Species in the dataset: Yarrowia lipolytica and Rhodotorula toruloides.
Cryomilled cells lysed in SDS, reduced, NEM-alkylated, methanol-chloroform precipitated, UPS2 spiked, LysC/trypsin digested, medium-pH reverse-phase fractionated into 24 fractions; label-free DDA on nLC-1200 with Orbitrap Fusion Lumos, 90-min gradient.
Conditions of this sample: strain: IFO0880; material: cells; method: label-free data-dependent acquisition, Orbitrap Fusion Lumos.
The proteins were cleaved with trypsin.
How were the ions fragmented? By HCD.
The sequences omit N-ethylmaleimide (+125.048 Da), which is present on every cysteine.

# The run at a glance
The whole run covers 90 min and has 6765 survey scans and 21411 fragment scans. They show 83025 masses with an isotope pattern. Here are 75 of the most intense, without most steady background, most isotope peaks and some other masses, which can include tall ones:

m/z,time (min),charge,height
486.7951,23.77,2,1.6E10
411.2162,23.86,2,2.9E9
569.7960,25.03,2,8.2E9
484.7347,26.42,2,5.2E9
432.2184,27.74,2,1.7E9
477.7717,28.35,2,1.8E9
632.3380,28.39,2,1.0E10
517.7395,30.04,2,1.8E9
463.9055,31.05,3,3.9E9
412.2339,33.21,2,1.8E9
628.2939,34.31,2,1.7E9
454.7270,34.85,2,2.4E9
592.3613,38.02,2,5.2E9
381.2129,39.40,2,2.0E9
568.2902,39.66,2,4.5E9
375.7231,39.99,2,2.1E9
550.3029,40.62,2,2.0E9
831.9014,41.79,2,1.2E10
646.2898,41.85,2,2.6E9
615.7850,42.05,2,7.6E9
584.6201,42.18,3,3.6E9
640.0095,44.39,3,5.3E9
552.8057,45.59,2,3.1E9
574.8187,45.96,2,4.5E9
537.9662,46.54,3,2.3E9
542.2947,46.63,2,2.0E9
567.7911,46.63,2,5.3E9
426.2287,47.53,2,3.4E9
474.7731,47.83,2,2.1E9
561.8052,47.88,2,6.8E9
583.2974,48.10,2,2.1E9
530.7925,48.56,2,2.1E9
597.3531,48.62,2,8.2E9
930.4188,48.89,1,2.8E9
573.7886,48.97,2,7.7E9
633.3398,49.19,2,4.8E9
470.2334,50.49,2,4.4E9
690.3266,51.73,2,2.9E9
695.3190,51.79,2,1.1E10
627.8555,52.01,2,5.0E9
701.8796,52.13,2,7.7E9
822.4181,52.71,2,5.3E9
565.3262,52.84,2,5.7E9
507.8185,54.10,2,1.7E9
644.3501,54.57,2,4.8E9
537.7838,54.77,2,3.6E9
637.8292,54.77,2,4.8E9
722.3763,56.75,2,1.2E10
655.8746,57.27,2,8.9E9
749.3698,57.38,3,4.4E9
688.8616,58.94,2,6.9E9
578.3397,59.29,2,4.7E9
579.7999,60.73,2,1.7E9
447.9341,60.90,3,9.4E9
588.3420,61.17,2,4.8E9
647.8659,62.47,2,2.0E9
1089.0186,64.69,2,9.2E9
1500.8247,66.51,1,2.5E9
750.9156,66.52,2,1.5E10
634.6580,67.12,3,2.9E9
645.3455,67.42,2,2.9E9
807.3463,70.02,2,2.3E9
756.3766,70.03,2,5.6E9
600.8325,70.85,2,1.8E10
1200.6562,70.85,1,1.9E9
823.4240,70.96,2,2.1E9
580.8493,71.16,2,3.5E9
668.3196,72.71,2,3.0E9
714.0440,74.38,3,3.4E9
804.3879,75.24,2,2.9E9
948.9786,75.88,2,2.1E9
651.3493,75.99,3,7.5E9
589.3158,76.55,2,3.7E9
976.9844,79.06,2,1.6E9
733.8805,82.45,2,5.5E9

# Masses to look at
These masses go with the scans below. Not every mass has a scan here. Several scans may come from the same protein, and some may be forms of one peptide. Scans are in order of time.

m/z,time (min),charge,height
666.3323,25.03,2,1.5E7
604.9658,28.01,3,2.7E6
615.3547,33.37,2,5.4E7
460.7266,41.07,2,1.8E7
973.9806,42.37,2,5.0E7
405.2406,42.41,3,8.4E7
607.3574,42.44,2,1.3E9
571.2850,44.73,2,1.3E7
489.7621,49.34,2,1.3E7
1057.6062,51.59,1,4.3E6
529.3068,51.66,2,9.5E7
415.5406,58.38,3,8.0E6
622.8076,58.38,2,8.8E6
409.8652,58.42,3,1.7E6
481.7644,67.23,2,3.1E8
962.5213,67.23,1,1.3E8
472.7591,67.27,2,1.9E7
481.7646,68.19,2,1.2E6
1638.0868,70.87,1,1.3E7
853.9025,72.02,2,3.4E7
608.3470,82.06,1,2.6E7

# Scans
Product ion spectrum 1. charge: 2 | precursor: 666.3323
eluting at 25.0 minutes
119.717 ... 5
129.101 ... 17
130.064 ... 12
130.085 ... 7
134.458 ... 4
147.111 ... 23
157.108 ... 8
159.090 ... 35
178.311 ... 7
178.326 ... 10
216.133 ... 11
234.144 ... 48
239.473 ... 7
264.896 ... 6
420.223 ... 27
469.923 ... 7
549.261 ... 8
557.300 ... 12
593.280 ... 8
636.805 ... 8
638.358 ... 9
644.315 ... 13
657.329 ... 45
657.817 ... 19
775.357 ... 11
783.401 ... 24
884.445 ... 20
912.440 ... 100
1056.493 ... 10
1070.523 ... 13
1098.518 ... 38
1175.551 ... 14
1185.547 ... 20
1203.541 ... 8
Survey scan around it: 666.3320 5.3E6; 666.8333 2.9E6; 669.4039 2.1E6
First choice: RPTTTPEEWSK - 0.99
Protein: CTLH domain-containing protein (FGENESH: predicted gene_17.182, A0A0K3CR40)
Matched peaks:
912.440: b(8)
234.144: y(2)
657.329: prec-H2O 2+
1098.518: b(9)
159.090: immonium W
420.223: y(3)
783.401: b(7)
147.111: y(1)
1185.547: b(10)
884.445: a(8)
657.817: prec-NH3 2+
129.101: y(1)-H2O
1175.551: y(10)
1070.523: a(9)
557.300: b(5)
216.133: y(2)-H2O
775.357: y(6)
593.280: b(10) 2+
549.261: y(4)
130.085: y(1)-NH3

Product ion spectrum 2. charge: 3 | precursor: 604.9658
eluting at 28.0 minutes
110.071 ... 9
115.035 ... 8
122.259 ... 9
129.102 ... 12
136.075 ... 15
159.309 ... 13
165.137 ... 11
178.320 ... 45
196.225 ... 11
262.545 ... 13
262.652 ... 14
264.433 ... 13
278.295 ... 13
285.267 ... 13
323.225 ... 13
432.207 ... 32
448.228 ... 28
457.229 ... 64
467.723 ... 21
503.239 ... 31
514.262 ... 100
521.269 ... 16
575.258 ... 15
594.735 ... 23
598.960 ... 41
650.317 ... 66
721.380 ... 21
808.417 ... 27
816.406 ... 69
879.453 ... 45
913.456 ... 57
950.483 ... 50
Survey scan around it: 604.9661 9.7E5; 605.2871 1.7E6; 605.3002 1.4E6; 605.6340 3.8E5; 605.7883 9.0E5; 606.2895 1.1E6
First choice: REIDPDHAASSLASTSR - 0.90
Protein: 2-(3-amino-3-carboxypropyl)histidine synthase subunit 2 (FGENESH: predicted gene_3.567, A0A0K3CCG8)
Matched peaks:
514.262: b(4)
650.317: y(13) 2+
950.483: y(10)
879.453: y(9)
598.960: prec-H2O 3+
432.207: b(7) 2+
503.239: b(9) 2+
808.417: y(8)
467.723: b(8) 2+
721.380: y(7)
521.269: y(5)
110.071: immonium H

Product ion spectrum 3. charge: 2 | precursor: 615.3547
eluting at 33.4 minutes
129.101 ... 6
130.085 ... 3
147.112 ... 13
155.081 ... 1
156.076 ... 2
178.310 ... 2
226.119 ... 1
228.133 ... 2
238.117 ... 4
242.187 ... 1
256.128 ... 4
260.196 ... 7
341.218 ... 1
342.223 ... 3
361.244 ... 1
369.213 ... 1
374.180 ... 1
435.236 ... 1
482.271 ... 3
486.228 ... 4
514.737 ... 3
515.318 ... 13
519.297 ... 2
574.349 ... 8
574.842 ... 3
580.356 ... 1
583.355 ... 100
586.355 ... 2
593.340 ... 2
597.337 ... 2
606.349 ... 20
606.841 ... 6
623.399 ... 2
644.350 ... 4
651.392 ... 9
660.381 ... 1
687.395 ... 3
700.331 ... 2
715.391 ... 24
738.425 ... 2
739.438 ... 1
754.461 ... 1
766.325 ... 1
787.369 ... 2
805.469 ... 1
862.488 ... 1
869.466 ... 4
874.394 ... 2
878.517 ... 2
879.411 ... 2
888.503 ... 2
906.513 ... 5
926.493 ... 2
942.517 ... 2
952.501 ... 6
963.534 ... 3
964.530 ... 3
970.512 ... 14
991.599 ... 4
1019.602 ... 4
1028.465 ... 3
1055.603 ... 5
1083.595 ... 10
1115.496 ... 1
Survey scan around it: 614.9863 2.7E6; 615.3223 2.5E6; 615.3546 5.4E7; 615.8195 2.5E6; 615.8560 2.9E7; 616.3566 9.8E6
First choice: RGM[+15.9949]VIAAPGTIK - 0.80
Protein: Elongation factor Tu (FGENESH: predicted gene_8.421, A0A0K3CJK3), if the peptide is right
Matched peaks:
583.355: prec-CH4SO 2+
715.391: b(7)
606.349: prec-H2O 2+
970.512: b(10)
147.112: y(1)
515.318: y(5)
1083.595: b(11)
651.392: b(7)-CH4SO
260.196: y(2)
606.841: prec-NH3 2+
129.101: y(1)-H2O
952.501: b(10)-H2O
906.513: b(10)-CH4SO
1055.603: a(11)
256.128: internal-PGT
1019.602: b(11)-CH4SO
869.466: b(9)
238.117: internal-PGT-H2O
644.350: b(6)
130.085: y(1)-NH3
687.395: a(7)
942.517: a(10)
586.355: y(6)
361.244: y(3)
805.469: b(9)-CH4SO
369.213: internal-PGTI
435.236: b(9) 2+
580.356: b(6)-CH4SO
242.187: y(2)-H2O
226.119: internal-APG

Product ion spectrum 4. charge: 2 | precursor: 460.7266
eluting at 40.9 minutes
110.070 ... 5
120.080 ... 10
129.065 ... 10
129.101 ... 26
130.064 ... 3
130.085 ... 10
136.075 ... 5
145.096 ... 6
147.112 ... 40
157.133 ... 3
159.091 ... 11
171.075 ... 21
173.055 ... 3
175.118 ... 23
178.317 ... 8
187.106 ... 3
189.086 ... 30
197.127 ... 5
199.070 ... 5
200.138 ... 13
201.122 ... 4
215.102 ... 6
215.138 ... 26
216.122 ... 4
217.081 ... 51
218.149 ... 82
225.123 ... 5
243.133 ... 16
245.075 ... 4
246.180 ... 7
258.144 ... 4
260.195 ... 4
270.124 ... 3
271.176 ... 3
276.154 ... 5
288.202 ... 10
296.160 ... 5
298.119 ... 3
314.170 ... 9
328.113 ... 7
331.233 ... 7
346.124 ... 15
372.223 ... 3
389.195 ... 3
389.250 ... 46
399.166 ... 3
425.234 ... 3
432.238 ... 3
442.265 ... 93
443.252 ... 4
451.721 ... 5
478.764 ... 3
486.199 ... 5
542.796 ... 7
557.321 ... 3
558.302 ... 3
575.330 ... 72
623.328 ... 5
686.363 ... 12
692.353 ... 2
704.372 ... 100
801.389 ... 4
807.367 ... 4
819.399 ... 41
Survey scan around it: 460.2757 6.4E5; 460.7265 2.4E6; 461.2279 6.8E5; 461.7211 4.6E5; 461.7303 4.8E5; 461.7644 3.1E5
First choice: TDEWTIR - 0.99
Protein: Pyridoxal phosphate-dependent transferase (FGENESH: predicted gene_8.130, A0A0K3CFD0)
Matched peaks:
704.372: y(5)
575.330: y(4)
217.081: b(2)
389.250: y(3)
819.399: y(6)
189.086: a(2)
215.138: internal-TI
175.118: y(1)
346.124: b(3)
686.363: y(5)-H2O
159.091: immonium W
288.202: y(2)
328.113: b(3)-H2O
199.070: b(2)-H2O
197.127: internal-TI-H2O
451.721: prec-H2O 2+
245.075: internal-DE
801.389: y(6)-H2O
271.176: y(2)-NH3
557.321: y(4)-H2O
372.223: y(3)-NH3
558.302: y(4)-NH3

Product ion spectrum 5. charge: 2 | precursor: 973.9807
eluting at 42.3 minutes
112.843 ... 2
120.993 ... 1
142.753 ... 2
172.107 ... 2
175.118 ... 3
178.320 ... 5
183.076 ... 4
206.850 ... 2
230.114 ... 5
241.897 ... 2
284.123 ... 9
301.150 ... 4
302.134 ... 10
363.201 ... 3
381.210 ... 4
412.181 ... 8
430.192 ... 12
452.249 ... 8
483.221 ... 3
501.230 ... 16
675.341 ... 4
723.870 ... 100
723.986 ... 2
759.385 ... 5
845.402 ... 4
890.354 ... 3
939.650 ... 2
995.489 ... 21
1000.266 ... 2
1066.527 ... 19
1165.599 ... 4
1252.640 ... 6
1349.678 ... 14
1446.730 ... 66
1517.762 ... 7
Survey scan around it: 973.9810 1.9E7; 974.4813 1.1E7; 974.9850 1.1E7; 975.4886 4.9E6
First choice: [+42.0106]-SATQAPPSVAPSGEEAIHR - 0.99
Protein: 2-(3-amino-3-carboxypropyl)histidine synthase subunit 2 (FGENESH: predicted gene_3.567, A0A0K3CCG8)
Matched peaks:
723.870: y(14) 2+
1446.730: y(14)
995.489: y(9)
1066.527: y(10)
501.230: b(5)
1349.678: y(13)
430.192: b(4)
302.134: b(3)
284.123: b(3)-H2O
452.249: internal-PPSVA
412.181: b(4)-H2O
1517.762: y(15)
759.385: y(15) 2+
230.114: internal-TQ
381.210: internal-PPSV
1165.599: y(11)
183.076: b(2)-H2O
301.150: internal-ATQ
675.341: y(13) 2+
483.221: b(5)-H2O
175.118: y(1)

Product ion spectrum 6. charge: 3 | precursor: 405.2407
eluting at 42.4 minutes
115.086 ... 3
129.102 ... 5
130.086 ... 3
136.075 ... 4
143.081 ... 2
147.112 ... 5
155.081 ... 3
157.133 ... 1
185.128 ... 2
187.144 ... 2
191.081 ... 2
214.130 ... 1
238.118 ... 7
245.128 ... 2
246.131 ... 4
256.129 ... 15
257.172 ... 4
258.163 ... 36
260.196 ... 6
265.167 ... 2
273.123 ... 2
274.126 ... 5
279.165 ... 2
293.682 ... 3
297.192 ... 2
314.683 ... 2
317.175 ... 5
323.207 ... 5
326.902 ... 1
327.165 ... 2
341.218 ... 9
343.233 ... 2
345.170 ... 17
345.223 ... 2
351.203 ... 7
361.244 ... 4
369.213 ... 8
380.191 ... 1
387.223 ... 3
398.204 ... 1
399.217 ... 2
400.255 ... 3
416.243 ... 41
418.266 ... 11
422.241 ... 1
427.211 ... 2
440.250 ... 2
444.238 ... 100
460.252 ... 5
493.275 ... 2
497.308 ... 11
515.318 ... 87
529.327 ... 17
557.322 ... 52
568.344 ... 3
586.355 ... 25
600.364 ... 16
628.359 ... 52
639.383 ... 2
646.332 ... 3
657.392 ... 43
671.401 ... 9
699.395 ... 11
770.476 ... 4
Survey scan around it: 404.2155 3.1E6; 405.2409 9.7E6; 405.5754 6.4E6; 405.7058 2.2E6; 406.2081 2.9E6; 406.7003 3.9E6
First choice: RGMVIAAPGTIK - 0.99
Protein: Elongation factor Tu (FGENESH: predicted gene_8.421, A0A0K3CJK3)
Matched peaks:
444.238: b(4)
515.318: y(5)
628.359: b(6)
557.322: b(5)
657.392: y(7)
416.243: a(4)
258.163: y(5) 2+
586.355: y(6)
345.170: b(3)
529.327: a(5)
600.364: a(6)
256.129: internal-PGT
418.266: y(4)
699.395: b(7)
497.308: y(5)-H2O
671.401: a(7)
369.213: internal-PGTI
238.118: internal-PGT-H2O
260.196: y(2)
147.112: y(1)
317.175: a(3)
129.102: y(1)-H2O
361.244: y(3)
770.476: y(8)
293.682: y(6) 2+
568.344: y(6)-H2O
155.081: internal-PG
115.086: internal-AA-CO
400.255: y(4)-H2O
130.086: y(1)-NH3
343.233: y(3)-H2O
639.383: y(7)-H2O
314.683: b(6) 2+
185.128: internal-IA
143.081: internal-AA
327.165: internal-APGT
279.165: b(5) 2+
427.211: b(4)-NH3
214.130: b(2)
157.133: internal-IA-CO

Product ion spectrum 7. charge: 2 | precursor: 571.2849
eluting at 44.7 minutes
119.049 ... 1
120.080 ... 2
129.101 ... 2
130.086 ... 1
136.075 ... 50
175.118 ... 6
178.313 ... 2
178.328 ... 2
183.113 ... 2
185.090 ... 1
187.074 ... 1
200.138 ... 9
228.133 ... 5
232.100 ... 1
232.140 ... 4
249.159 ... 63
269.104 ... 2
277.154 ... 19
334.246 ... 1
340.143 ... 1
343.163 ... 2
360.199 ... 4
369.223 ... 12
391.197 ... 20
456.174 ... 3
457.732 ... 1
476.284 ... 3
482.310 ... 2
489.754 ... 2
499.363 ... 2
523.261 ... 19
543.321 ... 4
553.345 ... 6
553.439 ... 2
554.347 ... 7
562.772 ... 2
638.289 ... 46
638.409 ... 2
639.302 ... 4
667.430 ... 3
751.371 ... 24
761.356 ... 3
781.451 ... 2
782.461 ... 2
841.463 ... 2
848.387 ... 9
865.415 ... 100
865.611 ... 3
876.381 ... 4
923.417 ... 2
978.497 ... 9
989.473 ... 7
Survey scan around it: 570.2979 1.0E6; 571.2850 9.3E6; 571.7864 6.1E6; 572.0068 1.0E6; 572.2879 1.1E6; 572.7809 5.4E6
First choice: YLNIDYQGR - 0.99
Protein: Pyridoxal phosphate-dependent transferase (FGENESH: predicted gene_8.130, A0A0K3CFD0)
Matched peaks:
865.415: y(7)
249.159: a(2)
136.075: immonium Y
638.289: y(5)
751.371: y(6)
391.197: b(3)
277.154: b(2)
523.261: y(4)
978.497: y(8)
848.387: y(7)-NH3
200.138: internal-LN-CO
175.118: y(1)
228.133: internal-LN
232.140: y(2)
360.199: y(3)
343.163: internal-NID
562.772: prec-NH3 2+
489.754: y(8) 2+

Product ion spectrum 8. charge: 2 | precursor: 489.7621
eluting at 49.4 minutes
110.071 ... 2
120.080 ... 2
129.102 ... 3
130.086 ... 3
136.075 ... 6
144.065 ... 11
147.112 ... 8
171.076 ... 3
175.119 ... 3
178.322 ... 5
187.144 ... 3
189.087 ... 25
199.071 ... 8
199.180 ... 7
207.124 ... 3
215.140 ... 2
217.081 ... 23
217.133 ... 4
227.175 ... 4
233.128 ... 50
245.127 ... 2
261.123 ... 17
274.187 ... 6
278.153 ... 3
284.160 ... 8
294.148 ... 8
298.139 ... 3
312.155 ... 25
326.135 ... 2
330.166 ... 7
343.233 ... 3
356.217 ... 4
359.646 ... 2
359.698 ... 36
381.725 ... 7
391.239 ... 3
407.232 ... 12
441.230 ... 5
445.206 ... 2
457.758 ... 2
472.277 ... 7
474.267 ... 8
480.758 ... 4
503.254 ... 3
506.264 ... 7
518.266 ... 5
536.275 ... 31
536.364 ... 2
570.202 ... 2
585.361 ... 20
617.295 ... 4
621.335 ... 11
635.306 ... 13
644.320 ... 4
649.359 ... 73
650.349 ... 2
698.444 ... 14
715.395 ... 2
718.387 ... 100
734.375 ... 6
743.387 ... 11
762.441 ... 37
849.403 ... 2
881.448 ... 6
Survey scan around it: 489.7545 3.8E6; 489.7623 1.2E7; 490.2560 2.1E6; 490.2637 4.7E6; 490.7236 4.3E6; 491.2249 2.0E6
First choice: DTIIELM[+15.9949]K - 0.99
Protein: Elongation factor Tu (FGENESH: predicted gene_8.421, A0A0K3CJK3)
Matched peaks:
649.359: y(5)
762.441: y(6)
536.275: y(4)
312.155: b(3)-H2O
189.087: a(2)
217.081: b(2)
585.361: y(5)-CH4SO
698.444: y(6)-CH4SO
407.232: y(3)
199.071: b(2)-H2O
294.148: y(2)
147.112: y(1)
381.725: y(6) 2+
330.166: b(3)
472.277: y(4)-CH4SO
518.266: y(4)-H2O
480.758: prec-H2O 2+
356.217: internal-IIE
129.102: y(1)-H2O
130.086: y(1)-NH3
343.233: y(3)-CH4SO
503.254: internal-IELM[+15.9949]
Further peaks fit a co-eluting peptide: EDVEDLMK, charge 2, m/z 489.73; its peaks: y(2) 278.153, y(3) 391.239, y(4) 506.264, y(5) 635.306, y(6) 734.375, y(7) 849.403

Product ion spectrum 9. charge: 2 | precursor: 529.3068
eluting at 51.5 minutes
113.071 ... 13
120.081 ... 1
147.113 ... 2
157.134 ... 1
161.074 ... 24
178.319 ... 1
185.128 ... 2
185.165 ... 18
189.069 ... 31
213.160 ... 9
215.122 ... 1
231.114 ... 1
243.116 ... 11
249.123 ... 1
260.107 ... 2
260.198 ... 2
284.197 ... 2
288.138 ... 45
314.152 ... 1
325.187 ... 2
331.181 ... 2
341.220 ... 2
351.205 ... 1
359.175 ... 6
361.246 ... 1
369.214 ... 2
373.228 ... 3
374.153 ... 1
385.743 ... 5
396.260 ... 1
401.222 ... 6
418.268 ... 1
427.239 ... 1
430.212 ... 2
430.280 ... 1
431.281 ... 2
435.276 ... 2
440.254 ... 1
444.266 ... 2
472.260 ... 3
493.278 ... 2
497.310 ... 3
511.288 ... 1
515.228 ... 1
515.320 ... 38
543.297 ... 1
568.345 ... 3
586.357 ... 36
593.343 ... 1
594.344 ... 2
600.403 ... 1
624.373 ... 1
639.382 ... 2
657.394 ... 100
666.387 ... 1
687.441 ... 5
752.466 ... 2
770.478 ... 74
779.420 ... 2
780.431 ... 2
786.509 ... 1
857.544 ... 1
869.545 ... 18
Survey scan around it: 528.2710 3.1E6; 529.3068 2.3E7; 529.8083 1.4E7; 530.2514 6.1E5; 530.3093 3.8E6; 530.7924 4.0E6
Relative to scan 6, this peptide measures about 156.10 Da lighter. Shared peaks include scan 6's y(1), y(2), y(3), y(4), y(5), y(6), y(7) and y(8). Shifted by that mass: scan 6's b(3) to 189.069 (b(2) here), b(4) to 288.138 (b(3) here), b(5) to 401.222 (b(4) here), b(6) to 472.260 (b(5) here), b(7) to 543.297 (b(6) here).
First choice: GMVIAAPGTIK - 0.99
Protein: Elongation factor Tu (FGENESH: predicted gene_8.421, A0A0K3CJK3)
Matched peaks:
657.394: y(7)
770.478: y(8)
288.138: b(3)
515.320: y(5)
586.357: y(6)
189.069: b(2)
161.074: a(2)
869.545: y(9)
185.165: internal-VI-CO
213.160: internal-VI
401.222: b(4)
385.743: y(8) 2+
373.228: a(4)
472.260: b(5)
497.310: y(5)-H2O
568.345: y(6)-H2O
435.276: y(9) 2+
185.128: internal-IA
369.214: internal-PGTI
444.266: a(5)
639.382: y(7)-H2O
147.113: y(1)
260.198: y(2)
284.197: internal-VIA
752.466: y(8)-H2O
157.134: internal-IA-CO
543.297: b(6)
418.268: y(4)
361.246: y(3)

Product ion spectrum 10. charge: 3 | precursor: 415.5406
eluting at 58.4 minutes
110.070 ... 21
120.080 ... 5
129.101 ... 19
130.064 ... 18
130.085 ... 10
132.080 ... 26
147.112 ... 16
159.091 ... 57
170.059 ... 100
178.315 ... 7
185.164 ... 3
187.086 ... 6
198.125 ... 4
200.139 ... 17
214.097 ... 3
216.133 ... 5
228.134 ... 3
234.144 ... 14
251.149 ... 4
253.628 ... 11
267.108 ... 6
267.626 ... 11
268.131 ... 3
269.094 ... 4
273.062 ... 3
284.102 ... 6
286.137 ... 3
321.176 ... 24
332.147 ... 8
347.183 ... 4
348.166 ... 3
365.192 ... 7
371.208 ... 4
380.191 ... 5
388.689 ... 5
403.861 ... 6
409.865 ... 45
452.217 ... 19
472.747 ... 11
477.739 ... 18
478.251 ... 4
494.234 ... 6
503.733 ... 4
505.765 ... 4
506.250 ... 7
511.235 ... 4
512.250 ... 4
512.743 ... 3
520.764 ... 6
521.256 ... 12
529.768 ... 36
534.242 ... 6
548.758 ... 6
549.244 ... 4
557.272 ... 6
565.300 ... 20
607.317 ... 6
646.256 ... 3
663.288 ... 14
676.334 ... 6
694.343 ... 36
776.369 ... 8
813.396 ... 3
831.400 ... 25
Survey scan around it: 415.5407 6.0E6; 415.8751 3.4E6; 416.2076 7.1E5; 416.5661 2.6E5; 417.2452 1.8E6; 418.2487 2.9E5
First choice: WNLHELMSSK - 0.99
Protein: CTLH domain-containing protein (FGENESH: predicted gene_17.182, A0A0K3CR40)
Matched peaks:
159.091: immonium W
409.865: prec-NH3 3+
529.768: y(9) 2+
694.343: y(6)
831.400: y(7)
321.176: y(3)
110.070: immonium H
565.300: y(5)
452.217: y(4)
129.101: y(1)-H2O
200.139: internal-NL-CO
147.112: y(1)
663.288: b(5)-NH3
234.144: y(2)
521.256: y(9)-NH3 2+
472.747: y(8) 2+
267.626: b(4)-NH3 2+
130.085: y(1)-NH3
776.369: b(6)-NH3
332.147: b(5)-NH3 2+
365.192: internal-NLH
267.108: internal-HE
534.242: b(4)-NH3
520.764: y(9)-H2O 2+
676.334: y(6)-H2O
284.102: b(2)-NH3
494.234: internal-NLHE
380.191: internal-LHE
216.133: y(2)-H2O
388.689: b(6)-NH3 2+
511.235: internal-HELM
251.149: internal-LH
813.396: y(7)-H2O
228.134: internal-NL

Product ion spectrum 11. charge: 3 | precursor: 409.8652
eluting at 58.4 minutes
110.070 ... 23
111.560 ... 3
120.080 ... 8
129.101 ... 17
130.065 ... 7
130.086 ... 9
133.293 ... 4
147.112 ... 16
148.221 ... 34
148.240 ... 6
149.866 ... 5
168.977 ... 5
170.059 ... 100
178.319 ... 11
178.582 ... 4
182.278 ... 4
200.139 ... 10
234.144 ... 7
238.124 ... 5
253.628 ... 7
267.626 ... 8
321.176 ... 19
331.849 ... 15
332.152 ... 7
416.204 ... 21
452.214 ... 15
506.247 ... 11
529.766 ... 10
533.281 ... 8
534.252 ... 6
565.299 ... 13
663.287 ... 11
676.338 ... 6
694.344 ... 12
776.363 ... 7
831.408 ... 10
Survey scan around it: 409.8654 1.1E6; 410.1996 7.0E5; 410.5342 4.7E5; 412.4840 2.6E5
Relative to scan 10, the neutral mass is about 17.03 Da lighter. Recurring here: that scan's y(1), y(2), y(3), y(4), y(5), y(6) and y(7).
First choice: WN[-17.0265]LHELMSSK - 0.70
Protein: CTLH domain-containing protein (FGENESH: predicted gene_17.182, A0A0K3CR40), if the peptide is right
Matched peaks:
110.070: immonium H
416.204: y(7) 2+
321.176: y(3)
129.101: y(1)-H2O
147.112: y(1)
452.214: y(4)
565.299: y(5)
694.344: y(6)
663.287: b(5)
506.247: a(4)
831.408: y(7)
130.086: y(1)-NH3
267.626: b(4) 2+
776.363: b(6)
234.144: y(2)
332.152: b(5) 2+
676.338: y(6)-H2O
534.252: b(4)

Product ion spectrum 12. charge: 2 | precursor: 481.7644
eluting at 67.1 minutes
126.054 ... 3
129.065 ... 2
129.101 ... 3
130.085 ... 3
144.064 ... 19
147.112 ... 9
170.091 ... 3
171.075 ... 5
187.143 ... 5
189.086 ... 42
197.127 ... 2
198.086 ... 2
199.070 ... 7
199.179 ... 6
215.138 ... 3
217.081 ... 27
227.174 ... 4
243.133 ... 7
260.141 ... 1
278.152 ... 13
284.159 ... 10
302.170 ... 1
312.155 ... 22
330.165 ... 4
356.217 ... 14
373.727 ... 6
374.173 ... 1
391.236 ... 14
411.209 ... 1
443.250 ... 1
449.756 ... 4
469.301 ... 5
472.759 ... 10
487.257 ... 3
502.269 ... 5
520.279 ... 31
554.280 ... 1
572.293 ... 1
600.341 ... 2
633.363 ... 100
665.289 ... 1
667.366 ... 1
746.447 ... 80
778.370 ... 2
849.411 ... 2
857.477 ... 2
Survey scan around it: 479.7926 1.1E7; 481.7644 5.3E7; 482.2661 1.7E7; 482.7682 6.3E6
Relative to scan 8, the neutral mass is about 16.00 Da lighter. Recurring here: scan 8's b(2), b(3) and y(1). Shifted by that mass: that scan's y(2) to 278.152, y(3) to 391.236, y(4) to 520.279, y(5) to 633.363, y(6) to 746.447.
First choice: DTIIELMK - 0.99
Protein: Elongation factor Tu (FGENESH: predicted gene_8.421, A0A0K3CJK3)
Matched peaks:
633.363: y(5)
746.447: y(6)
189.086: a(2)
520.279: y(4)
217.081: b(2)
312.155: b(3)-H2O
356.217: internal-IIE
391.236: y(3)
278.152: y(2)
472.759: prec-H2O 2+
147.112: y(1)
199.070: b(2)-H2O
243.133: internal-IE
199.179: internal-II-CO
373.727: y(6) 2+
502.269: y(4)-H2O
187.143: internal-TI-CO
469.301: internal-IIEL
330.165: b(3)
227.174: internal-II
129.101: y(1)-H2O
487.257: internal-IELM
130.085: y(1)-NH3
215.138: internal-TI
197.127: internal-TI-H2O
667.366: b(6)-H2O
260.141: y(2)-H2O
302.170: a(3)
554.280: b(5)-H2O
374.173: internal-ELM
572.293: b(5)
443.250: b(4)

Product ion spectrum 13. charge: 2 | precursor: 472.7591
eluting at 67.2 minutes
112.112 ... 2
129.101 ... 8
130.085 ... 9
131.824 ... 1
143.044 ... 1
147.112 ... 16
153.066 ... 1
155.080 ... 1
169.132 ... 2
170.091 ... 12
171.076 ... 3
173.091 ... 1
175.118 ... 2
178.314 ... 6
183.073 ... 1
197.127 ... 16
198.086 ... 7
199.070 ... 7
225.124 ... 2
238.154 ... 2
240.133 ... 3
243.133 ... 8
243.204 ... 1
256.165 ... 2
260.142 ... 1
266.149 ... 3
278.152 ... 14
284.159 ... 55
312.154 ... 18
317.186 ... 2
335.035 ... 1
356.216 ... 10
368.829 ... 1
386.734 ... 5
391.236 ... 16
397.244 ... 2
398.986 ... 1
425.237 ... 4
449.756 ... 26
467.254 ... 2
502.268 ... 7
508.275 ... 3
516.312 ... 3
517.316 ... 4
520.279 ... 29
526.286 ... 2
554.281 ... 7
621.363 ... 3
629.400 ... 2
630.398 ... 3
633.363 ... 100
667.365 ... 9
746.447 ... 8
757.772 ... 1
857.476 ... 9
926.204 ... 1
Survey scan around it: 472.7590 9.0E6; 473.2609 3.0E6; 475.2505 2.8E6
Against scan 12, the neutral mass is about 18.01 Da lighter. Recurring here: scan 12's y(1), y(2), y(3), y(4), y(5) and y(6). Moved by the same mass: that scan's b(2) to 199.070, b(3) to 312.154, b(4) to 425.237, b(5) to 554.281.
First choice: DT[-18.0106]IIELMK - 0.50; D[-18.0106]TIIELMK - 0.40
Protein: Elongation factor Tu (FGENESH: predicted gene_8.421, A0A0K3CJK3)
Matched peaks for the first candidate:
633.363: y(5)
284.159: a(3)
520.279: y(4)
312.154: b(3)
147.112: y(1)
197.127: internal-T[-18.0106]I
391.236: y(3)
278.152: y(2)
356.216: internal-IIE
667.365: b(6)
130.085: y(1)-NH3
129.101: y(1)-H2O
243.133: internal-IE
746.447: y(6)
554.281: b(5)
502.268: y(4)-H2O
199.070: b(2)
425.237: b(4)
171.076: a(2)
317.186: y(5) 2+
225.124: internal-IE-H2O
169.132: internal-T[-18.0106]I-CO
397.244: a(4)
526.286: a(5)
260.142: y(2)-H2O

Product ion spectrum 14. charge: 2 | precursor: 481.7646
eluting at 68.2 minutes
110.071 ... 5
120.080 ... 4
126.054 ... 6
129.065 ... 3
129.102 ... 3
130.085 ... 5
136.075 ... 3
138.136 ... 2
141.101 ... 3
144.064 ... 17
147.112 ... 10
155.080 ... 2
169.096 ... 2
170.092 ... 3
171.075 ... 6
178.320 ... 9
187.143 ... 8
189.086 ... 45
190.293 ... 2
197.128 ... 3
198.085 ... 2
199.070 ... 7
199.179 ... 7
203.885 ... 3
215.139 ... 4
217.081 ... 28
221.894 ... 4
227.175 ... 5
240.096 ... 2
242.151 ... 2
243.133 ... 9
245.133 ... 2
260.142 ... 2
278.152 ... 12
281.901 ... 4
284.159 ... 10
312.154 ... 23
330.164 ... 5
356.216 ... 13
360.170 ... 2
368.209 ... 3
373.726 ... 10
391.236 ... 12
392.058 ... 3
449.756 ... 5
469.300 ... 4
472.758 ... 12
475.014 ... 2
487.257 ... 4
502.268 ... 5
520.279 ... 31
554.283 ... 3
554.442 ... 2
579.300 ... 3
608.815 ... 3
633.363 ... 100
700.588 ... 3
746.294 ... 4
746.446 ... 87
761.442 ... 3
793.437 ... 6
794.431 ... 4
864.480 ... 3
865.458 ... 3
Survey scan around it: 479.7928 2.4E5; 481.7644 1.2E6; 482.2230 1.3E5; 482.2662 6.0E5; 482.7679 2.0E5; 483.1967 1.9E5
The same precursor as scan 12. Recurring here: scan 12's b(3), y(1), y(2), y(3), y(4), y(5), y(6) and y(6) 2+.
First choice: DTIIELMK - 0.99
Protein: Elongation factor Tu (FGENESH: predicted gene_8.421, A0A0K3CJK3)
Matched peaks:
633.363: y(5)
746.446: y(6)
189.086: a(2)
520.279: y(4)
217.081: b(2)
312.154: b(3)-H2O
356.216: internal-IIE
472.758: prec-H2O 2+
278.152: y(2)
391.236: y(3)
373.726: y(6) 2+
147.112: y(1)
243.133: internal-IE
187.143: internal-TI-CO
199.070: b(2)-H2O
199.179: internal-II-CO
130.085: y(1)-NH3
227.175: internal-II
330.164: b(3)
502.268: y(4)-H2O
469.300: internal-IIEL
215.139: internal-TI
487.257: internal-IELM
129.102: y(1)-H2O
554.283: b(5)-H2O
197.128: internal-TI-H2O
245.133: internal-LM
260.142: y(2)-H2O

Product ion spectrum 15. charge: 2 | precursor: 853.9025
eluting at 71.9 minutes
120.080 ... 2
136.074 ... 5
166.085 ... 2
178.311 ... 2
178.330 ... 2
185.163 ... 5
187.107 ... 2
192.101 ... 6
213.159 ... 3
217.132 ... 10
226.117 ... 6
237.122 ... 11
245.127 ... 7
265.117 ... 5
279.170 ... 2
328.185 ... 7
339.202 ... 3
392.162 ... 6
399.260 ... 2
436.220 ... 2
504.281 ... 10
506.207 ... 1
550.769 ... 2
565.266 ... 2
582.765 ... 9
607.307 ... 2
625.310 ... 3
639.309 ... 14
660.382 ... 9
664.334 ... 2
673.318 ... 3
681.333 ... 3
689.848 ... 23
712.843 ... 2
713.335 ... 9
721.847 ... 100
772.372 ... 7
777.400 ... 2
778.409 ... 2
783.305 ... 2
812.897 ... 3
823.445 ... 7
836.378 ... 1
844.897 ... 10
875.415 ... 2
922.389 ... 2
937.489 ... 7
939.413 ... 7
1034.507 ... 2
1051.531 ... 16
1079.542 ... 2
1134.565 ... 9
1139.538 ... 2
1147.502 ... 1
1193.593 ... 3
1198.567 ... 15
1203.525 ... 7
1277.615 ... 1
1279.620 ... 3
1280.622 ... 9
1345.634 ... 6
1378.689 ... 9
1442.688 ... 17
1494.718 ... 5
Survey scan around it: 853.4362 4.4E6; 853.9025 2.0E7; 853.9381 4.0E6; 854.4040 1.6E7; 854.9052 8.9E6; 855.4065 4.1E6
First choice: YTPFM[+15.9949]NNYRPQLF - 0.99
Protein: Elongation factor Tu (FGENESH: predicted gene_8.421, A0A0K3CJK3)
Matched peaks:
721.847: y(11) 2+
689.848: y(11)-CH4SO 2+
1442.688: y(11)
1051.531: y(8)
1198.567: y(9)
237.122: a(2)
504.281: y(4)
844.897: prec-H2O 2+
217.132: internal-PF-CO
660.382: y(5)
1378.689: y(11)-CH4SO
1134.565: y(9)-CH4SO
713.335: y(11)-NH3 2+
772.372: y(12) 2+
823.445: y(6)
245.127: internal-PF
937.489: y(7)
1203.525: b(9)
226.117: internal-PQ
1345.634: y(10)
392.162: internal-PFM[+15.9949]
265.117: b(2)
136.074: immonium Y
339.202: internal-PQL
673.318: y(10) 2+
166.085: y(1)
279.170: y(2)
120.080: immonium F
1034.507: y(8)-NH3
506.207: internal-PFM[+15.9949]N

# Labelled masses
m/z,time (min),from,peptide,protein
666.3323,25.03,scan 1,RPTTTPEEWSK,CTLH domain-containing protein (A0A0K3CR40)
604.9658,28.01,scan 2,REIDPDHAASSLASTSR,2-(3-amino-3-carboxypropyl)histidine synthase subunit 2 (A0A0K3CCG8)
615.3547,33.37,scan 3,RGM[+15.9949]VIAAPGTIK (uncertain),"Elongation factor Tu (A0A0K3CJK3), if the peptide is right"
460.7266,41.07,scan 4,TDEWTIR,Pyridoxal phosphate-dependent transferase (A0A0K3CFD0)
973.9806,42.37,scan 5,[+42.0106]-SATQAPPSVAPSGEEAIHR,2-(3-amino-3-carboxypropyl)histidine synthase subunit 2 (A0A0K3CCG8)
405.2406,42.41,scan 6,RGMVIAAPGTIK,Elongation factor Tu (A0A0K3CJK3)
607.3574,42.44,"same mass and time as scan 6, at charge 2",RGMVIAAPGTIK,Elongation factor Tu (A0A0K3CJK3)
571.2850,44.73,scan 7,YLNIDYQGR,Pyridoxal phosphate-dependent transferase (A0A0K3CFD0)
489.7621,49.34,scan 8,DTIIELM[+15.9949]K,Elongation factor Tu (A0A0K3CJK3)
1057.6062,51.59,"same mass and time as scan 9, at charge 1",GMVIAAPGTIK,Elongation factor Tu (A0A0K3CJK3)
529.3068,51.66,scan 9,GMVIAAPGTIK,Elongation factor Tu (A0A0K3CJK3)
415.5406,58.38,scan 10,WNLHELMSSK,CTLH domain-containing protein (A0A0K3CR40)
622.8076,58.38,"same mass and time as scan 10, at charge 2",WNLHELMSSK,CTLH domain-containing protein (A0A0K3CR40)
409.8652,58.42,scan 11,WN[-17.0265]LHELMSSK (uncertain),"CTLH domain-containing protein (A0A0K3CR40), if the peptide is right"
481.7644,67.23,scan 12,DTIIELMK,Elongation factor Tu (A0A0K3CJK3)
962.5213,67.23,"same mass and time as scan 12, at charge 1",DTIIELMK,Elongation factor Tu (A0A0K3CJK3)
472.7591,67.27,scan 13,DT[-18.0106]IIELMK (site uncertain),Elongation factor Tu (A0A0K3CJK3)
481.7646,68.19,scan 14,DTIIELMK,Elongation factor Tu (A0A0K3CJK3)
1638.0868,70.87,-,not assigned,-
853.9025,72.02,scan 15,YTPFM[+15.9949]NNYRPQLF,Elongation factor Tu (A0A0K3CJK3)
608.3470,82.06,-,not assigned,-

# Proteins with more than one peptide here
- Scans 1 and 10: 2 peptides of CTLH domain-containing protein (FGENESH: predicted gene_17.182, A0A0K3CR40). These scans cover residues 5-15 and 273-282 of its 312 residues. Scan 11 may belong here too.
- Scans 2 and 5: 2 peptides of 2-(3-amino-3-carboxypropyl)histidine synthase subunit 2 (FGENESH: predicted gene_3.567, A0A0K3CCG8). These scans cover residues 2-20 and 135-151 of its 564 residues.
- Scans 4 and 7: 2 peptides of Pyridoxal phosphate-dependent transferase (FGENESH: predicted gene_8.130, A0A0K3CFD0). These scans cover residues 101-107 and 349-357 of its 602 residues.
- Scans 6, 8, 9, 12, 13, 14 and 15: 4 peptides of Elongation factor Tu (FGENESH: predicted gene_8.421, A0A0K3CJK3). These scans cover residues 252-259, 354-365 and 385-397 of its 464 residues. Scan 3 may belong here too.